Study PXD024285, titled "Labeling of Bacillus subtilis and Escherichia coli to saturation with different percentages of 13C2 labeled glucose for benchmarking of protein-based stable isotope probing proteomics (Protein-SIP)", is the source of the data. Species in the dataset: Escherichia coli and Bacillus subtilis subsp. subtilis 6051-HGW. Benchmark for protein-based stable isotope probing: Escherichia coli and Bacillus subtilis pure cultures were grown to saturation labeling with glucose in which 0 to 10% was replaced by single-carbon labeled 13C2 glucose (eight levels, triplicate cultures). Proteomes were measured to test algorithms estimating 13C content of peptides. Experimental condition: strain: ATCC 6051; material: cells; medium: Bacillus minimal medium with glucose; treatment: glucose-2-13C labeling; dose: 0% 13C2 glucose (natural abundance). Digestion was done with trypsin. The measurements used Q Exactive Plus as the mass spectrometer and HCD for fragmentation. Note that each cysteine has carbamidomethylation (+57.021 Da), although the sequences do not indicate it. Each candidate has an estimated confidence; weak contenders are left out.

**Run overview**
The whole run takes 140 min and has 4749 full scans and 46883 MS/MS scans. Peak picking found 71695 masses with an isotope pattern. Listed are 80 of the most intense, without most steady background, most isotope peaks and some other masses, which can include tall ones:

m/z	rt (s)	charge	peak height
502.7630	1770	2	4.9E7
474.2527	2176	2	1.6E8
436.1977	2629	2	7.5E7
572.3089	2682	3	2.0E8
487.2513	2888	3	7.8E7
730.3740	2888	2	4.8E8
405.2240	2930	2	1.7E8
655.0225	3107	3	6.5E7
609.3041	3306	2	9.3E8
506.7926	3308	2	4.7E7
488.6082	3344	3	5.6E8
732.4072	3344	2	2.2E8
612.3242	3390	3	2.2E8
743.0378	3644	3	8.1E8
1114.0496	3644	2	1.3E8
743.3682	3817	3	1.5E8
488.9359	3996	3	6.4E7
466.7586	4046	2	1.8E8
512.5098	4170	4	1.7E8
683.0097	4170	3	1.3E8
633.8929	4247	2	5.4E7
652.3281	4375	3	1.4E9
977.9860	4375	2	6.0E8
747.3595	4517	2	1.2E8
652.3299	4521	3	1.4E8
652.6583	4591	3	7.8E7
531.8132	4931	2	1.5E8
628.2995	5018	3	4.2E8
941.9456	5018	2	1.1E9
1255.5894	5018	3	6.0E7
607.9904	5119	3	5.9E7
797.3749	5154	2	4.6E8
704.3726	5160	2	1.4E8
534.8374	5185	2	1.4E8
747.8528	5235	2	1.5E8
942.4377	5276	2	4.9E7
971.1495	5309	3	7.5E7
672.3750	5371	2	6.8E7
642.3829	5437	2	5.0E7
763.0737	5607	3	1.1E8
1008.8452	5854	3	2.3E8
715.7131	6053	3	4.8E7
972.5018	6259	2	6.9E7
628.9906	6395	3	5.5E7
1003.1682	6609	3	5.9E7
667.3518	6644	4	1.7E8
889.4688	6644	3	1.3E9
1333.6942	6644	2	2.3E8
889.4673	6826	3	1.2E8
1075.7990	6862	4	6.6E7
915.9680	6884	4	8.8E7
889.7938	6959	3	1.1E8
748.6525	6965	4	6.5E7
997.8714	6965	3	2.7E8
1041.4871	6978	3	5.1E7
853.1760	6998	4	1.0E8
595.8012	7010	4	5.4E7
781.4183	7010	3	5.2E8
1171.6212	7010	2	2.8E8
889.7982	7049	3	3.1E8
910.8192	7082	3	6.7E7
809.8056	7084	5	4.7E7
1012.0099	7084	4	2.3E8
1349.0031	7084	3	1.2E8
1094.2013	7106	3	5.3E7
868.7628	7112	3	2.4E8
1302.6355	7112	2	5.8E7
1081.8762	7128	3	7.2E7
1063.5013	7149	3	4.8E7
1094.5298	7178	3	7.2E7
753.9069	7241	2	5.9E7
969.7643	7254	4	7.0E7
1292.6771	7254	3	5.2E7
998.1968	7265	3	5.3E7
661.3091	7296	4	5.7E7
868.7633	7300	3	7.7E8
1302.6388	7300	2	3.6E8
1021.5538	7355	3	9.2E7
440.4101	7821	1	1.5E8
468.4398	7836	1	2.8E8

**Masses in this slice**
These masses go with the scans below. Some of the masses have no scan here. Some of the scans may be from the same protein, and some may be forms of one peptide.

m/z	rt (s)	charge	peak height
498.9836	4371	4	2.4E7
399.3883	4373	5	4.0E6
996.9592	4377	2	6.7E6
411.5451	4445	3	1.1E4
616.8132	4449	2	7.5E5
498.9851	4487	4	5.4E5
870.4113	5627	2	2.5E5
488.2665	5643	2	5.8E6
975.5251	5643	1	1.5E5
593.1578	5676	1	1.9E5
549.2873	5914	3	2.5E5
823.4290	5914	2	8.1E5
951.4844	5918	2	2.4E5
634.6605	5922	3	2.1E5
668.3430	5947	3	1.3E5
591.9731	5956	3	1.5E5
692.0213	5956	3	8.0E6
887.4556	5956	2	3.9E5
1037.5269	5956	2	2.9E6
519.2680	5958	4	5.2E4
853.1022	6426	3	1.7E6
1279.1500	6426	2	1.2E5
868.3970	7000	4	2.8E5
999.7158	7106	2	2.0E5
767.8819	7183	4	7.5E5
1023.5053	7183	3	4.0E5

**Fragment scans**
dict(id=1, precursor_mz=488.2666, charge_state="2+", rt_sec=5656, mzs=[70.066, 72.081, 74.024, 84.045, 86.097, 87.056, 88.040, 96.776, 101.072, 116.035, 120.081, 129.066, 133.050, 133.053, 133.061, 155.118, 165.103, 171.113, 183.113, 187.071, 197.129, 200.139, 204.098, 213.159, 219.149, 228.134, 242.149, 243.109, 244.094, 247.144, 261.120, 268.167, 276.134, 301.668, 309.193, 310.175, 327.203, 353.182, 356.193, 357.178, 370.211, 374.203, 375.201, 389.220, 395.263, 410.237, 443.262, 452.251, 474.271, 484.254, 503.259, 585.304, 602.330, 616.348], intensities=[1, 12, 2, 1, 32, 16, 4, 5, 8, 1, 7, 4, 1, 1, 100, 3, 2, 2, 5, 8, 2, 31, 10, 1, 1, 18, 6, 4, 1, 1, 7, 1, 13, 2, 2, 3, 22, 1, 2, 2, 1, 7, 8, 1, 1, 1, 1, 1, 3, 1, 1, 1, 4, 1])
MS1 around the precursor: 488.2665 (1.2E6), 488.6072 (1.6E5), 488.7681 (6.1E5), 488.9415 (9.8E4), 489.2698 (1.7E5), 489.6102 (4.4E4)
Peptide call: NLVFQIGAN
Match probability: 0.99
Protein: Flagellin (hag, P02968)
Matched peaks: imm V 72.081; imm Q-NH3 84.045; imm L/I 86.097; a1 87.056; imm Q 101.072; y1-NH3 116.035; imm F 120.081; int GA 129.066; y1 133.061; int IG 171.113; y2-NH3 187.071; a2 200.139; y2 204.098; int LV 213.159; int VF-CO 219.149; b2 228.134; int QI 242.149; y3-H2O 243.109; y3-NH3 244.094; int VF 247.144; y3 261.120; int FQ 276.134; b3-H2O 309.193; b3-NH3 310.175; b3 327.203; y4-H2O 356.193; y4-NH3 357.178; int QIGA 370.211; y4 374.203; int VFQ 375.201; int FQI 389.220; b4 474.271; b5-NH3 585.304; b5 602.330

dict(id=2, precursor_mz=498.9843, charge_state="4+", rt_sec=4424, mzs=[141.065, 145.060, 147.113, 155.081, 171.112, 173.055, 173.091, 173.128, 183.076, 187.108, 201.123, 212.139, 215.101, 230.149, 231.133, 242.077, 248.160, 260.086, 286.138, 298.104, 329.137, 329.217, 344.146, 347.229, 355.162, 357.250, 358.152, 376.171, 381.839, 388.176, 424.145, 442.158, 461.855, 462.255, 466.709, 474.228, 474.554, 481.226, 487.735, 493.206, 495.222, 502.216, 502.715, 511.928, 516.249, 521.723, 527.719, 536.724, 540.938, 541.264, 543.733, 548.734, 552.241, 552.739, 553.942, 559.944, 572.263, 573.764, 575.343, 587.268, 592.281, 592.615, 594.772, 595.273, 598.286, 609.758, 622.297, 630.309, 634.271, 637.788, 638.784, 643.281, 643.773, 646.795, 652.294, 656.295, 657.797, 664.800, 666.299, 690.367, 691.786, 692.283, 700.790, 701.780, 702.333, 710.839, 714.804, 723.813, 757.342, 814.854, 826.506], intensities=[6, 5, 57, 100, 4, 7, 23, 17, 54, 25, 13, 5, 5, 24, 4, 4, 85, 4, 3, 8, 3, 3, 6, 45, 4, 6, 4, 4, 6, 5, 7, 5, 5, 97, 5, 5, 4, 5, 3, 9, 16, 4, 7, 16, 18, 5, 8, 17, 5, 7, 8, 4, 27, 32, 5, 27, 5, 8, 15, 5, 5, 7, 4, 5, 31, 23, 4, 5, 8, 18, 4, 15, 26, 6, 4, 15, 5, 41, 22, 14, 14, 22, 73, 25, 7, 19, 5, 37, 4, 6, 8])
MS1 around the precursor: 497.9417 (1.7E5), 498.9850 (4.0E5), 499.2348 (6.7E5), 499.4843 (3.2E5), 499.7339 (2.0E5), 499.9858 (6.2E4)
Peptide call: no peptide assigned

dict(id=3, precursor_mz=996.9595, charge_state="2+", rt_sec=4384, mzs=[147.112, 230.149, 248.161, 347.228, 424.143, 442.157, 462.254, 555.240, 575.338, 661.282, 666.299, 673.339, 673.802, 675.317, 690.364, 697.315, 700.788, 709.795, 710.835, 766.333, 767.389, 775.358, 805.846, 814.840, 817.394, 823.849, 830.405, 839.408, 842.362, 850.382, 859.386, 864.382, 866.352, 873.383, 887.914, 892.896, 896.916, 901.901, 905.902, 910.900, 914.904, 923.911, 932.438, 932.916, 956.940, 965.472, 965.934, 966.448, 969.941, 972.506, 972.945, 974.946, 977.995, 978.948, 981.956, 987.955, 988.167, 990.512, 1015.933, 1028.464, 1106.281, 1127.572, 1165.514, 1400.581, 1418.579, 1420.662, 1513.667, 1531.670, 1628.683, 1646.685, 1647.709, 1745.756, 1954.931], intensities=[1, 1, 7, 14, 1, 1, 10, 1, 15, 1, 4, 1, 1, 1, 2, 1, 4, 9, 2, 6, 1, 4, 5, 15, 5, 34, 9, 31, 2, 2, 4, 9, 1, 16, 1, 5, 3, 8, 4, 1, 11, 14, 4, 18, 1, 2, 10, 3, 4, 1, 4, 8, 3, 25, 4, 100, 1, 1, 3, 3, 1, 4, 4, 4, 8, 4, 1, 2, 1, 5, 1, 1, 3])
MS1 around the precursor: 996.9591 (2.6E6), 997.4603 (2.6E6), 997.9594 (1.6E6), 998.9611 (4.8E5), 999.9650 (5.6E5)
Peptide call: EADGSIAALHSVNDLDVTK + a calcium ion in place of two protons (+37.947 Da) (site open)
Match probability: 0.90
Protein: Flagellin (hag, P02968)
Matched peaks: y1 147.112; y2-H2O 230.149; y2 248.161; y3 347.228; b5-H2O 442.157; y4 462.254; b6-H2O 555.240; y5 575.338; y12 2+ 675.317; b8-H2O 697.315; b14-H2O 2+ 700.788; b14 2+ 709.795; y13 2+ 710.835; b15 2+ 766.333; y14 2+ 767.389; b16-H2O 2+ 814.840; b16 2+ 823.849; y16-H2O 2+ 830.405; y16 2+ 839.408; y7 842.362; b17-H2O 2+ 864.382; b17 2+ 873.383; y17-H2O 2+ 887.914; y17 2+ 896.916; b18-H2O 2+ 914.904; b18 2+ 923.911; y18 2+ 932.438; b10 965.472; precursor-H2O 2+ 987.955; y9 1028.464; y10 1165.514; b14-H2O 1400.581; b14 1418.579; y13 1420.662; b15-H2O 1513.667; b15 1531.670; b16-H2O 1628.683; b16 1646.685; b17 1745.756

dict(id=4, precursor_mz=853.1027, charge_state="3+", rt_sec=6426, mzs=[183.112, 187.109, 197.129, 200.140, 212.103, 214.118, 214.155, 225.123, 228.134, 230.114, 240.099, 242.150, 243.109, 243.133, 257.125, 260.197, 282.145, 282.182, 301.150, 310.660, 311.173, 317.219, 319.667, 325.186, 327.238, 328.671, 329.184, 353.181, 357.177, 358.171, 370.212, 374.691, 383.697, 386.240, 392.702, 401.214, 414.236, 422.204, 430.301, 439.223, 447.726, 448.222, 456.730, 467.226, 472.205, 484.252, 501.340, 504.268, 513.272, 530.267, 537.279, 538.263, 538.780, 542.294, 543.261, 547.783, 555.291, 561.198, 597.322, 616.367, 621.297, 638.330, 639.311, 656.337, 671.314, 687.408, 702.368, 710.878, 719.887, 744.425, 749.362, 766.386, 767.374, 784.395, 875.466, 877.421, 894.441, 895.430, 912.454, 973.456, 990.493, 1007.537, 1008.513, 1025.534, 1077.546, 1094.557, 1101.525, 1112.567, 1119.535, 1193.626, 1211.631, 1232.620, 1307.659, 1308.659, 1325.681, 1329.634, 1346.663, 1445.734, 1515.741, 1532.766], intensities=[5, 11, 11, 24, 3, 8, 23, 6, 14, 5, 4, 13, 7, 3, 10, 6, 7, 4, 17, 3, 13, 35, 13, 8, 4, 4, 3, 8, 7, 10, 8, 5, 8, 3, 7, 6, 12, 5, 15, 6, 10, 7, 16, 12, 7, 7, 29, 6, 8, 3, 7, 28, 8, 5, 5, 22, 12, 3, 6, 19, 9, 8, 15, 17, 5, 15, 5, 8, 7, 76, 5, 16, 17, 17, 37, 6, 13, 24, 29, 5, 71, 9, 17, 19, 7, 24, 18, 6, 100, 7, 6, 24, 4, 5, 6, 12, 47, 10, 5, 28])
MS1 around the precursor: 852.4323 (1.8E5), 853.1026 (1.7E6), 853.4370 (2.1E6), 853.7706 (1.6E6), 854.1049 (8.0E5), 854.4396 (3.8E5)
Peptide call: QIGANATQQISVNIEDMGADALGIK
Match probability: 0.99
Protein: Flagellin (hag, P02968)
Matched peaks: int SV 187.109; int NI-CO 200.140; int TQ-H2O 212.103; int VN 214.118; a2 214.155; b2-NH3 225.123; int NI 228.134; int TQ 230.114; b2 242.150; int GAN 243.109; int IE 243.133; int QQ 257.125; y2 260.197; b3-NH3 282.145; int ATQ 301.150; int QIS-H2O 311.173; y3 317.219; int QIS 329.184; b4-NH3 353.181; int NIE 357.177; int TQQ 358.171; b4 370.212; int ISVN 414.236; y4 430.301; b5-NH3 467.226; int NIED 472.205; b5 484.252; y5 501.340; b6-H2O 537.279; b6-NH3 538.263; b6 555.291; y6 616.367; b7-H2O 638.330; b7-NH3 639.311; b7 656.337; y7 687.408; y8 744.425; b8-H2O 766.386; b8-NH3 767.374; b8 784.395; y9 875.466; b9-H2O 894.441; b9-NH3 895.430; b9 912.454; y10 990.493; b10-NH3 1008.513; b10 1025.534; y21 2+ 1094.557; y11-H2O 1101.525; b11 1112.567; y11 1119.535; b12-H2O 1193.626; b12 1211.631; y12 1232.620; b13-NH3 1308.659; b13 1325.681; y13-NH3 1329.634; y13 1346.663; y14 1445.734; y15-NH3 1515.741; y15 1532.766

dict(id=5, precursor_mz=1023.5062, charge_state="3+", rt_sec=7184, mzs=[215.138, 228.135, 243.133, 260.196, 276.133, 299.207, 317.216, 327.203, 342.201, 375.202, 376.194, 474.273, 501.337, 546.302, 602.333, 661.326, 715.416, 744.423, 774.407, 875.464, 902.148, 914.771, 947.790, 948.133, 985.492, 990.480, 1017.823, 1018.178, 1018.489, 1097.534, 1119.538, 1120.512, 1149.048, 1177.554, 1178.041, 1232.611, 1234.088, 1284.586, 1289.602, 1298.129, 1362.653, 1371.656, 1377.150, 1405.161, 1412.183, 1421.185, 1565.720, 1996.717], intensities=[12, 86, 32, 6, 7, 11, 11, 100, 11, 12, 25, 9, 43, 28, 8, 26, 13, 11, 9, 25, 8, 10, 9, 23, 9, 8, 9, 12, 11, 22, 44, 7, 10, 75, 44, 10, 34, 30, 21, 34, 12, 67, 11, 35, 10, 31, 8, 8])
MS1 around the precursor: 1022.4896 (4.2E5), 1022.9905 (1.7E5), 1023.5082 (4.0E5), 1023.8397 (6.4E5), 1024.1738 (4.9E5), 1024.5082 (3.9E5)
Peptide call: none found

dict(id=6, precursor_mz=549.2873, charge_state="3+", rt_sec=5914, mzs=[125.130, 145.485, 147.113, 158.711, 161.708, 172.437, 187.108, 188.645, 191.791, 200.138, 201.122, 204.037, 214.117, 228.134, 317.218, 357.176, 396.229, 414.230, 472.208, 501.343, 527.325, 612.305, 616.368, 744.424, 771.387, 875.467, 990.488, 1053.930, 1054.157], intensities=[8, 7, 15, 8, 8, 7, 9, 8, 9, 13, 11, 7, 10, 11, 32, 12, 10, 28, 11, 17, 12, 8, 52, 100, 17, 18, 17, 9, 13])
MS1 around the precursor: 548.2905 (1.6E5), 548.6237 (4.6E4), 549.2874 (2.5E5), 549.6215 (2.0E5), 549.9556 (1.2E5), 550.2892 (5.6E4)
Relative to scan 4, this peptide measures about 911.45 Da lighter. Recurring here: that scan's y3, y5, y6, y8, y9 and y10. Moved by the same mass: scan 4's b11 to 201.122 (b2 here), b13 to 414.230 (b4 here).
Peptide call: ISVNIEDMGADALGIK
Match probability: 0.99
Protein: Flagellin (hag, P02968)
Matched peaks: y1 147.113; int SV 187.108; int NI-CO 200.138; b2 201.122; int VN 214.117; int NI 228.134; y3 317.218; int NIE 357.176; b4-H2O 396.229; b4 414.230; y5 501.343; b5 527.325; y6 616.368; y8 744.424; b7 771.387; y9 875.467; y10 990.488

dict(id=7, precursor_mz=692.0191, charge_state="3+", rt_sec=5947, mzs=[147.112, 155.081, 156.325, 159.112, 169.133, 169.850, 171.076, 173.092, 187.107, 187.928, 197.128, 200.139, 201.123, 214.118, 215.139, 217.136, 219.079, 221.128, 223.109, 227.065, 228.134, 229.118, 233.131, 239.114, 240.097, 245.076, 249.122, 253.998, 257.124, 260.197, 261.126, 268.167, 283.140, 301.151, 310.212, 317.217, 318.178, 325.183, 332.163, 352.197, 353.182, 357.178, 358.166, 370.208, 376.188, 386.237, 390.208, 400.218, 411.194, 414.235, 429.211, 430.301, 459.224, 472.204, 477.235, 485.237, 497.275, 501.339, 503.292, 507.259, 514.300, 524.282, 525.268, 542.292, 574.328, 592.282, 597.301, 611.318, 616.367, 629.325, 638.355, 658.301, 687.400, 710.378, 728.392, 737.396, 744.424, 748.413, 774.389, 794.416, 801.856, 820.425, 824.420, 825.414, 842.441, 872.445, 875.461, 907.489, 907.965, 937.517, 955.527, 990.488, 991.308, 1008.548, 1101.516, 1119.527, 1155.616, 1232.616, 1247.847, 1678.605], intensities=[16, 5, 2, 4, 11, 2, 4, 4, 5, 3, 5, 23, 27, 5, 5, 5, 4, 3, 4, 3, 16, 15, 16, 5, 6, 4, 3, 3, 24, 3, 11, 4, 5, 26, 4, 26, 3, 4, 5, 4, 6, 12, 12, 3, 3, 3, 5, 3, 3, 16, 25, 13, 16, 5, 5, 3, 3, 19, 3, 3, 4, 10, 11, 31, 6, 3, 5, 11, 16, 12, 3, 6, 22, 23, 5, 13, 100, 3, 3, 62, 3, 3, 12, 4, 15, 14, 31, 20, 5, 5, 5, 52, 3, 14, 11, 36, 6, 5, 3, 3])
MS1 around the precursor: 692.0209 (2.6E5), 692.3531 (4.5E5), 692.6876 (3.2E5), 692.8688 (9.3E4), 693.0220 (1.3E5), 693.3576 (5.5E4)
Relative to scan 6, the neutral mass is about 428.20 Da heavier. Shared peaks include scan 6's y1, y3, y5, y6, y8, y9 and y10. Shifted by that mass: that scan's b2 to 629.325 (b6 here), b4 to 842.441 (b8 here), b5 to 955.527 (b9 here).
Peptide call: ATQQISVNIEDMGADALGIK
Match probability: 0.99
Protein: Flagellin (hag, P02968)
Matched peaks: y1 147.112; b2-H2O 155.081; y3 2+ 159.112; b2 173.092; int SV 187.107; int NI-CO 200.139; int IS 201.123; int VN 214.118; int ED-H2O 227.065; int NI 228.134; int ED 245.076; int QQ 257.124; y2 260.197; b3-H2O 283.140; b3 301.151; y3 317.217; int NIE 357.178; int QQI 370.208; b4-H2O 411.194; int ISVN 414.235; b4 429.211; y4 430.301; int NIED 472.204; y5 501.339; a5 514.300; b5-H2O 524.282; b5-NH3 525.268; b5 542.292; b6-H2O 611.318; y6 616.367; b6 629.325; y7 687.400; b7-H2O 710.378; b7 728.392; y8 744.424; b8-H2O 824.420; b8-NH3 825.414; b8 842.441; y9 875.461; b9-H2O 937.517; b9 955.527; y10 990.488; y11-H2O 1101.516; y11 1119.527; y12 1232.616

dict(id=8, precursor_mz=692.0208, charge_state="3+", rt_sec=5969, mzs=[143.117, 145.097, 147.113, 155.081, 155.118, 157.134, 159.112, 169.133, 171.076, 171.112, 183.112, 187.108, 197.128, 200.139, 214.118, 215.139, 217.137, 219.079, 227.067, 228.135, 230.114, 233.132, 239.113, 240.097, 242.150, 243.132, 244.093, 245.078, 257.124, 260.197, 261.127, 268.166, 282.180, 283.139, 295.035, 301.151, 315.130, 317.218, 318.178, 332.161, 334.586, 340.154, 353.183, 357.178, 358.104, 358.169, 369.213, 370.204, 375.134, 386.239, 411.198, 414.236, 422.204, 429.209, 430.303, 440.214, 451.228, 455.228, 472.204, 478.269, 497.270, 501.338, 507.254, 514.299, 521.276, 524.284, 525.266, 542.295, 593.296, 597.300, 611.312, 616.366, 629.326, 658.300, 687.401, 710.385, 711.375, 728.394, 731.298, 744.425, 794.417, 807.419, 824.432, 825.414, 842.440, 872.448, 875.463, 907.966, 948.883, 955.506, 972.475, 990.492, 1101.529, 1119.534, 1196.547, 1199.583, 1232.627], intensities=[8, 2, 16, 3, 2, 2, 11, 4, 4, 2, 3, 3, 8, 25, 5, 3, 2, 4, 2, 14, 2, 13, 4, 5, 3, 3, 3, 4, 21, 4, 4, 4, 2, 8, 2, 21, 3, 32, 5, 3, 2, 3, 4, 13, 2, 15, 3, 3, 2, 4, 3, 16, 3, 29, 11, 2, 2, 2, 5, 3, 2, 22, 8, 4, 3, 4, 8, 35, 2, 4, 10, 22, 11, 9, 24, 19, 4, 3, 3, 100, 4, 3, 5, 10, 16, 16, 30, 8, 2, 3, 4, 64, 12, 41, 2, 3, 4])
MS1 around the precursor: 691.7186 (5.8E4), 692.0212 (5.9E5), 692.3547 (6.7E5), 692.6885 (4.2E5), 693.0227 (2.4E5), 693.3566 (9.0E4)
Same precursor as scan 7 and at about the same time. Shared peaks include scan 7's y5, y6, y7, y8, y9, y10, y11 and y12.
Peptide call: ATQQISVNIEDMGADALGIK
Match probability: 0.99
Protein: Flagellin (hag, P02968)
Matched peaks: int LG-CO 143.117; a2 145.097; y1 147.113; b2-H2O 155.081; y3 2+ 159.112; int LG 171.112; int SV 187.108; int NI-CO 200.139; int VN 214.118; int IE-CO 215.139; int ED-H2O 227.067; int NI 228.135; int TQ 230.114; int QI 242.150; int IE 243.132; int GAD 244.093; int ED 245.078; int QQ 257.124; y2 260.197; b3-H2O 283.139; b3 301.151; int GADA 315.130; y3 317.218; int NIE 357.178; int TQQ 358.169; int DMGA 375.134; b4-H2O 411.198; int ISVN 414.236; b4 429.209; y4 430.303; int NIED 472.204; y5 501.338; a5 514.299; b5-H2O 524.284; b5-NH3 525.266; b5 542.295; b6-H2O 611.312; y6 616.366; b6 629.326; y7 687.401; b7-H2O 710.385; b7 728.394; y8 744.425; b8-H2O 824.432; b8-NH3 825.414; b8 842.440; y9 875.463; y10-H2O 972.475; y10 990.492; y11-H2O 1101.529; y11 1119.534; b11 1199.583; y12 1232.627

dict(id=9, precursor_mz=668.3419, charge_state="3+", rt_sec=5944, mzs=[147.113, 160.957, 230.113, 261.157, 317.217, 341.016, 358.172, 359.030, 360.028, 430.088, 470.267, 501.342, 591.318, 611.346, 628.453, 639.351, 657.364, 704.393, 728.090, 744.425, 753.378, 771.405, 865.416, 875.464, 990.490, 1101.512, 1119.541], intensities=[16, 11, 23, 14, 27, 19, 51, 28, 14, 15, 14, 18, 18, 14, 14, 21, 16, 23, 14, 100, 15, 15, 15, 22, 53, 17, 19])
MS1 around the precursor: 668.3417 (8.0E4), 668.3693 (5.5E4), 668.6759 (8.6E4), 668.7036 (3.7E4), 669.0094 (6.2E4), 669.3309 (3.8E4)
Relative to scan 7, the neutral mass is about 71.03 Da lighter. The peaks in common include scan 7's y1, y3, y5, y8, y9, y10 and y11. Moved by the same mass: that scan's b3 to 230.113 (b2 here), b4 to 358.172 (b3 here), b7 to 657.364 (b6 here), b8 to 771.405 (b7 here).
Peptide call: TQQISVNIEDMGADALGIK
Match probability: 0.99
Protein: Flagellin (hag, P02968)
Matched peaks: y1 147.113; b2 230.113; y3 317.217; b3 358.172; y5 501.342; b6-H2O 639.351; b6 657.364; y8 744.425; b7-H2O 753.378; b7 771.405; y9 875.464; y10 990.490; y11-H2O 1101.512; y11 1119.541

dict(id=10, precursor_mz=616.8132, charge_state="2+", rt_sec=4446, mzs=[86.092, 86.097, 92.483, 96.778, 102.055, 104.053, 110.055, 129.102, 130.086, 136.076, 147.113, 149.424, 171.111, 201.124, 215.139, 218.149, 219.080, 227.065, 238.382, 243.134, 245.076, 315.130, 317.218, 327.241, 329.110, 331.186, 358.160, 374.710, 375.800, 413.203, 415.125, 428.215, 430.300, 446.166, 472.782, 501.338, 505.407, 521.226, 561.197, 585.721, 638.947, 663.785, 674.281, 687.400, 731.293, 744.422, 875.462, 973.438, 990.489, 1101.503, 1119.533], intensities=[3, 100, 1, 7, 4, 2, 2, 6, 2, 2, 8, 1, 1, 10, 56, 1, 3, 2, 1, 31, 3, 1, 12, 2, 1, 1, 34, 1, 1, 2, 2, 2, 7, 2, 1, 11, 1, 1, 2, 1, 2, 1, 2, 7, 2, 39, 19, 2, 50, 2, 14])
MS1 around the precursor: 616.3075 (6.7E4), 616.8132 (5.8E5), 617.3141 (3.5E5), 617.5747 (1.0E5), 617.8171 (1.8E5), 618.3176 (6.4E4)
Against scan 6, this peptide measures about 413.23 Da lighter. Shared peaks include that scan's y1, y3, y5, y8, y9 and y10. Shifted by that mass: scan 6's b7 to 358.160 (b3 here).
Peptide call: IEDMGADALGIK
Match probability: 0.99
Protein: Flagellin (hag, P02968)
Matched peaks: imm L/I 86.097; imm E 102.055; imm M 104.053; y1-H2O 129.102; y1-NH3 130.086; y1 147.113; int LG 171.111; a2 215.139; int ED-H2O 227.065; b2 243.134; int ED 245.076; int GADA 315.130; y3 317.218; b3 358.160; y4 430.300; y5 501.338; y7 687.400; y8 744.422; y9 875.462; y10 990.489; y11 1119.533

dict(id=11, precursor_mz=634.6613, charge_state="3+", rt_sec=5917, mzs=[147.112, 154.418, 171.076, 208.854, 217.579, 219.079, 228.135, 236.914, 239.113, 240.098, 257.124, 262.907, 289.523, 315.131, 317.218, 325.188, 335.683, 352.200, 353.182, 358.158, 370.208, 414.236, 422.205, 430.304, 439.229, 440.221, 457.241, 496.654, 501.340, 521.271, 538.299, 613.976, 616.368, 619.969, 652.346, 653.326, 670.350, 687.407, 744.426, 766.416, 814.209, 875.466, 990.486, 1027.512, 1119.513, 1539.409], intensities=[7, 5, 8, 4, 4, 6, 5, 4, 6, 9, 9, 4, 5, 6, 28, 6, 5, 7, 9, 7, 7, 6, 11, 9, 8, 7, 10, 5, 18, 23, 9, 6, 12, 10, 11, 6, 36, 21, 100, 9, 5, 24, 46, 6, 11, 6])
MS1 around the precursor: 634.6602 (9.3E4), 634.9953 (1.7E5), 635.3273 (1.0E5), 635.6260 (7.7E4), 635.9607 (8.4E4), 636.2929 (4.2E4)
Against scan 9, this peptide measures about 101.04 Da lighter. Shared peaks include scan 9's y1, y3, y5, y8, y9 and y10. Moved by the same mass: that scan's b3 to 257.124 (b2 here), b7 to 670.350 (b6 here).
Peptide call: QQISVNIEDMGADALGIK
Match probability: 0.99
Protein: Flagellin (hag, P02968)
Matched peaks: y1 147.112; int NI 228.135; b2-H2O 239.113; b2-NH3 240.098; b2 257.124; int GADA 315.131; y3 317.218; b3-H2O 352.200; b3-NH3 353.182; b3 370.208; int ISVN 414.236; y4 430.304; b4-H2O 439.229; b4-NH3 440.221; b4 457.241; y5 501.340; b5-H2O 538.299; y6 616.368; b6-H2O 652.346; b6-NH3 653.326; b6 670.350; y7 687.407; y8 744.426; b7-NH3 766.416; y9 875.466; y10 990.486; b9 1027.512

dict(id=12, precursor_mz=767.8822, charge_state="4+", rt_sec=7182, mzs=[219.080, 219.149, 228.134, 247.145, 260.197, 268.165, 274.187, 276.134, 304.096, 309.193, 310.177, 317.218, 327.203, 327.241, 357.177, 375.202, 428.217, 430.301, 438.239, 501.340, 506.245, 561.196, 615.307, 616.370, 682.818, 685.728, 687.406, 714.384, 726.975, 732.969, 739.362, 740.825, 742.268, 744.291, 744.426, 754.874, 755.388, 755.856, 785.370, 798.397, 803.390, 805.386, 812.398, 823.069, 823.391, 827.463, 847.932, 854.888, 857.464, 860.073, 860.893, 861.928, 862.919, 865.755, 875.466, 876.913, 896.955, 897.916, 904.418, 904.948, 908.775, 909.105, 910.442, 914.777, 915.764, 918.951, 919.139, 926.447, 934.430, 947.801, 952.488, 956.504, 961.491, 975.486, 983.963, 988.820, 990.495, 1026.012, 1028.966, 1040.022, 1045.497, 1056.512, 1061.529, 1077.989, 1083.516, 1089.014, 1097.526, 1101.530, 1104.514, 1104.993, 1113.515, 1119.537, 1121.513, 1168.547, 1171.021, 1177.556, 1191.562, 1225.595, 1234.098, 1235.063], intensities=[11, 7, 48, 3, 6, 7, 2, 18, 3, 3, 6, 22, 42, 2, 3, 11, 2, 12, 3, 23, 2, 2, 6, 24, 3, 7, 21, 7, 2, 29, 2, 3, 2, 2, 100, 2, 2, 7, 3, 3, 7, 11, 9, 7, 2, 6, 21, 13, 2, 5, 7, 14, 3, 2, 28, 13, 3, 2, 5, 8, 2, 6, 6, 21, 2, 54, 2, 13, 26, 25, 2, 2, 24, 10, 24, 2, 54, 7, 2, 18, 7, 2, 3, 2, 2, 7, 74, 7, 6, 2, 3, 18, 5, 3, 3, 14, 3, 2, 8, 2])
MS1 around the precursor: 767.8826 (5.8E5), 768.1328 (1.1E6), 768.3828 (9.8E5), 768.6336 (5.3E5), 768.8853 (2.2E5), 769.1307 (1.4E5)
Against scan 4, this peptide measures about 511.21 Da heavier. Shared peaks include scan 4's y3, y4, y5, y6, y7, y8, y9 and y10.
Peptide call: NLVFQIGANATQQISVNIEDMGADALGIK plus a calcium ion in place of two protons (+37.947 Da), site not determined
Match probability: 0.90
Protein: Flagellin (hag, P02968)
Matched peaks: b2 228.134; y2 260.197; int DMG 304.096; b3-H2O 309.193; b3-NH3 310.177; y3 317.218; b3 327.203; int DALG 357.177; int VFQ 375.202; y4 430.301; y9 2+ 438.239; y5 501.340; y6 616.370; y7 687.406; y8 744.426; y9-H2O 857.464; y9 875.466; y17-NH3 2+ 897.916; y10 990.495; y20 2+ 1056.512; y21-H2O 2+ 1104.514; y21 2+ 1113.515; y23-H2O 2+ 1168.547; y23 2+ 1177.556; y24-NH3 2+ 1225.595; y24 2+ 1234.098

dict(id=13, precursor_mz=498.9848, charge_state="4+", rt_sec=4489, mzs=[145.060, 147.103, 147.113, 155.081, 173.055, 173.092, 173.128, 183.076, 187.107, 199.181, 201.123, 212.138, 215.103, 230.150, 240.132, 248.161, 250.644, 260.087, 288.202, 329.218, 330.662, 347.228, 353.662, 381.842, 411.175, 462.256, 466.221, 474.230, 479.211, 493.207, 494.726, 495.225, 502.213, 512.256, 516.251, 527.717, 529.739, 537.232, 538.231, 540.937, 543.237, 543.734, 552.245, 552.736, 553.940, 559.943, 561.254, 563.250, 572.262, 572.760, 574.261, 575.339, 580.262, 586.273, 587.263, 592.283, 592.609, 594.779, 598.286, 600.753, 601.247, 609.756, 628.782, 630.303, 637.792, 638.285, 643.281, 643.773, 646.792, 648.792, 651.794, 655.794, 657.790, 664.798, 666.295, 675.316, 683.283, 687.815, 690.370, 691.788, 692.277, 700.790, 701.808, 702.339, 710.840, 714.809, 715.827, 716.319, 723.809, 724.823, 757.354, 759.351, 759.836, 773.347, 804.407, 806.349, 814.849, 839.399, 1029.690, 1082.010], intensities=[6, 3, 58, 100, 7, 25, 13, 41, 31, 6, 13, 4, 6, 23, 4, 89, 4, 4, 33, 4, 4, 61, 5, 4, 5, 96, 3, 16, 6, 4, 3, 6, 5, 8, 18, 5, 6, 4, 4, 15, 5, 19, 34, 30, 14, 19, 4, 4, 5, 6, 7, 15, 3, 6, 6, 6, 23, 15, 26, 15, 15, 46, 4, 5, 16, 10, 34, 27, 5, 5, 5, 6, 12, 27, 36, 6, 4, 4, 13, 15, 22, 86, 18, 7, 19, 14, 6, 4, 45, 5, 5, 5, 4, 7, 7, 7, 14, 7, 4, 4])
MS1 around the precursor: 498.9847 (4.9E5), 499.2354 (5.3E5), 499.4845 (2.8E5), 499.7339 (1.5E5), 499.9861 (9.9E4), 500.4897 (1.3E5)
Peptide call: unknown

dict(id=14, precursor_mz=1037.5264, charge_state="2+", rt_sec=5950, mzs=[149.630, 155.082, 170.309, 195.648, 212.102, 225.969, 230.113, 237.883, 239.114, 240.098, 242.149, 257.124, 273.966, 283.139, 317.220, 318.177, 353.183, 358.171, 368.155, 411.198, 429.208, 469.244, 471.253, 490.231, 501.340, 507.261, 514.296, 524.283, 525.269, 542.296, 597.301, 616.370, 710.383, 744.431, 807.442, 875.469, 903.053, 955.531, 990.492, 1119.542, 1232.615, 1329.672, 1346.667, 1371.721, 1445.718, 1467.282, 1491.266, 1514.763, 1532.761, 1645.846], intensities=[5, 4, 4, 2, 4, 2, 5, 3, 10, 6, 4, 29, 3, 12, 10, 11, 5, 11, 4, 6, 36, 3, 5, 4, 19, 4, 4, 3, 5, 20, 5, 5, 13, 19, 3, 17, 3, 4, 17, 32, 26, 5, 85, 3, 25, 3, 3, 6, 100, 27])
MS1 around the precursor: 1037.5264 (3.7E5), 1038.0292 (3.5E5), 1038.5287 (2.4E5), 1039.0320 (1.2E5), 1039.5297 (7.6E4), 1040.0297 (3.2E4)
Same neutral mass as scan 8, in a different charge state and at about the same time. Shared peaks include scan 8's y3, y5, y6, y8, y9, y10, y11 and y12.
Peptide call: ATQQISVNIEDMGADALGIK
Match probability: 0.99
Protein: Flagellin (hag, P02968)
Matched peaks: b2-H2O 155.082; int TQ-H2O 212.102; int TQ 230.113; int QI 242.149; int QQ 257.124; b3-H2O 283.139; y3 317.220; int TQQ 358.171; b4-H2O 411.198; b4 429.208; y5 501.340; b5-H2O 524.283; b5-NH3 525.269; b5 542.296; y6 616.370; b7-H2O 710.383; y8 744.431; y9 875.469; b9 955.531; y10 990.492; y11 1119.542; y12 1232.615; y13 1346.667; y14 1445.718; y15-H2O 1514.763; y15 1532.761; y16 1645.846

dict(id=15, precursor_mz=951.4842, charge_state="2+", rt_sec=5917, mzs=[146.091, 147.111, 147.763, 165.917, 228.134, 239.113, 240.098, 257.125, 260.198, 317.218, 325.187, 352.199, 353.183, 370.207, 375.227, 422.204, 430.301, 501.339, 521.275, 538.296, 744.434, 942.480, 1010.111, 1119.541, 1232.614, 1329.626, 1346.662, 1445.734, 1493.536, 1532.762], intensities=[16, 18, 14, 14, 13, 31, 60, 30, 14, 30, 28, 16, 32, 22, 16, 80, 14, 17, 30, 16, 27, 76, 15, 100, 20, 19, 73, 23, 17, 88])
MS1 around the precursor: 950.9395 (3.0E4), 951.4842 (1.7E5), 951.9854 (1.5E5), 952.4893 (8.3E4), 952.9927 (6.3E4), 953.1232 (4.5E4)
Same neutral mass as scan 11, at another charge and at about the same time. Recurring here: scan 11's b2, b3, y1, y3, y4, y5 and y8.
Peptide call: QQISVNIEDMGADALGIK
Match probability: 0.99
Protein: Flagellin (hag, P02968)
Matched peaks: y1 147.111; int NI 228.134; b2-H2O 239.113; b2-NH3 240.098; b2 257.125; y2 260.198; y3 317.218; b3-H2O 352.199; b3-NH3 353.183; b3 370.207; y4 430.301; y5 501.339; b5-H2O 538.296; y8 744.434; precursor-H2O 2+ 942.480; y11 1119.541; y12 1232.614; y13-NH3 1329.626; y13 1346.662; y14 1445.734; y15 1532.762

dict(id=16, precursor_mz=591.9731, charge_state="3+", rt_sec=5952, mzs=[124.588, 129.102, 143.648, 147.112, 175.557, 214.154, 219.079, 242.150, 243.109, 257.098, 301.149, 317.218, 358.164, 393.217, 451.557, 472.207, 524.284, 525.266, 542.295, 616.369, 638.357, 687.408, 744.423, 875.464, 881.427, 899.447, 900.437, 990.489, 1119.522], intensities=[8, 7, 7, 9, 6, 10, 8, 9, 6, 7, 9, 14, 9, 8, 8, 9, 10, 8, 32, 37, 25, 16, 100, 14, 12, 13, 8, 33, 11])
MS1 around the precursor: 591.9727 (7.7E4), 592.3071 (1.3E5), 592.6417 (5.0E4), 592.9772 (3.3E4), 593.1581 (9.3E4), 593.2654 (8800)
Relative to scan 15, this peptide measures about 128.06 Da lighter. Recurring here: scan 15's y1, y3, y8 and y11. Moved by the same mass: that scan's b3 to 242.150 (b2 here).
Peptide call: QISVNIEDMGADALGIK
Match probability: 0.99
Protein: Flagellin (hag, P02968)
Matched peaks: y1-H2O 129.102; y1 147.112; a2 214.154; b2 242.150; int SVN 301.149; y3 317.218; int NIED 472.207; b5-H2O 524.284; b5-NH3 525.266; b5 542.295; y6 616.369; b6-NH3 638.357; y7 687.408; y8 744.423; y9 875.464; b8-H2O 881.427; b8 899.447; y10 990.489; y11 1119.522

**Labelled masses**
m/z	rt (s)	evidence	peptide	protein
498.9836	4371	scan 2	unknown	-
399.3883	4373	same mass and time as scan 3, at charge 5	EADGSIAALHSVNDLDVTK with a calcium ion in place of two protons (+37.947 Da); the site is not settled	hag
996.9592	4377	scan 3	EADGSIAALHSVNDLDVTK plus a calcium ion in place of two protons (+37.947 Da), site not determined	hag
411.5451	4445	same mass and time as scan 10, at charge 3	IEDMGADALGIK	hag
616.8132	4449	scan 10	IEDMGADALGIK	hag
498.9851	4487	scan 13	unknown	-
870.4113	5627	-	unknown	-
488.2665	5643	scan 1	NLVFQIGAN	hag
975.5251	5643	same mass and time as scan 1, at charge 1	NLVFQIGAN	hag
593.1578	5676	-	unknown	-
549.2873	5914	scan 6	ISVNIEDMGADALGIK	hag
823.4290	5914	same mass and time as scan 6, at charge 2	ISVNIEDMGADALGIK	hag
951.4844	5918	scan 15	QQISVNIEDMGADALGIK	hag
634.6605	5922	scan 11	QQISVNIEDMGADALGIK	hag
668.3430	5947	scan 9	TQQISVNIEDMGADALGIK	hag
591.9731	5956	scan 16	QISVNIEDMGADALGIK	hag
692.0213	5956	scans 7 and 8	ATQQISVNIEDMGADALGIK	hag
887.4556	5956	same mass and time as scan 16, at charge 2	QISVNIEDMGADALGIK	hag
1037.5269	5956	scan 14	ATQQISVNIEDMGADALGIK	hag
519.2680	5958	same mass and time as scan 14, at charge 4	ATQQISVNIEDMGADALGIK	hag
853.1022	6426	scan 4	QIGANATQQISVNIEDMGADALGIK	hag
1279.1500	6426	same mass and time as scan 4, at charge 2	QIGANATQQISVNIEDMGADALGIK	hag
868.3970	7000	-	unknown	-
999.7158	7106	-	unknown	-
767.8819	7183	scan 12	NLVFQIGANATQQISVNIEDMGADALGIK with a calcium ion in place of two protons (+37.947 Da) (unlocalised)	hag
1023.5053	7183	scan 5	unknown	-

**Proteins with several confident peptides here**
- Scans 1, 3, 4, 6, 7, 8, 9, 10, 11, 12, 14, 15 and 16: 10 peptides of Flagellin (hag, P02968). These scans cover residues 154-201 of its 304 residues.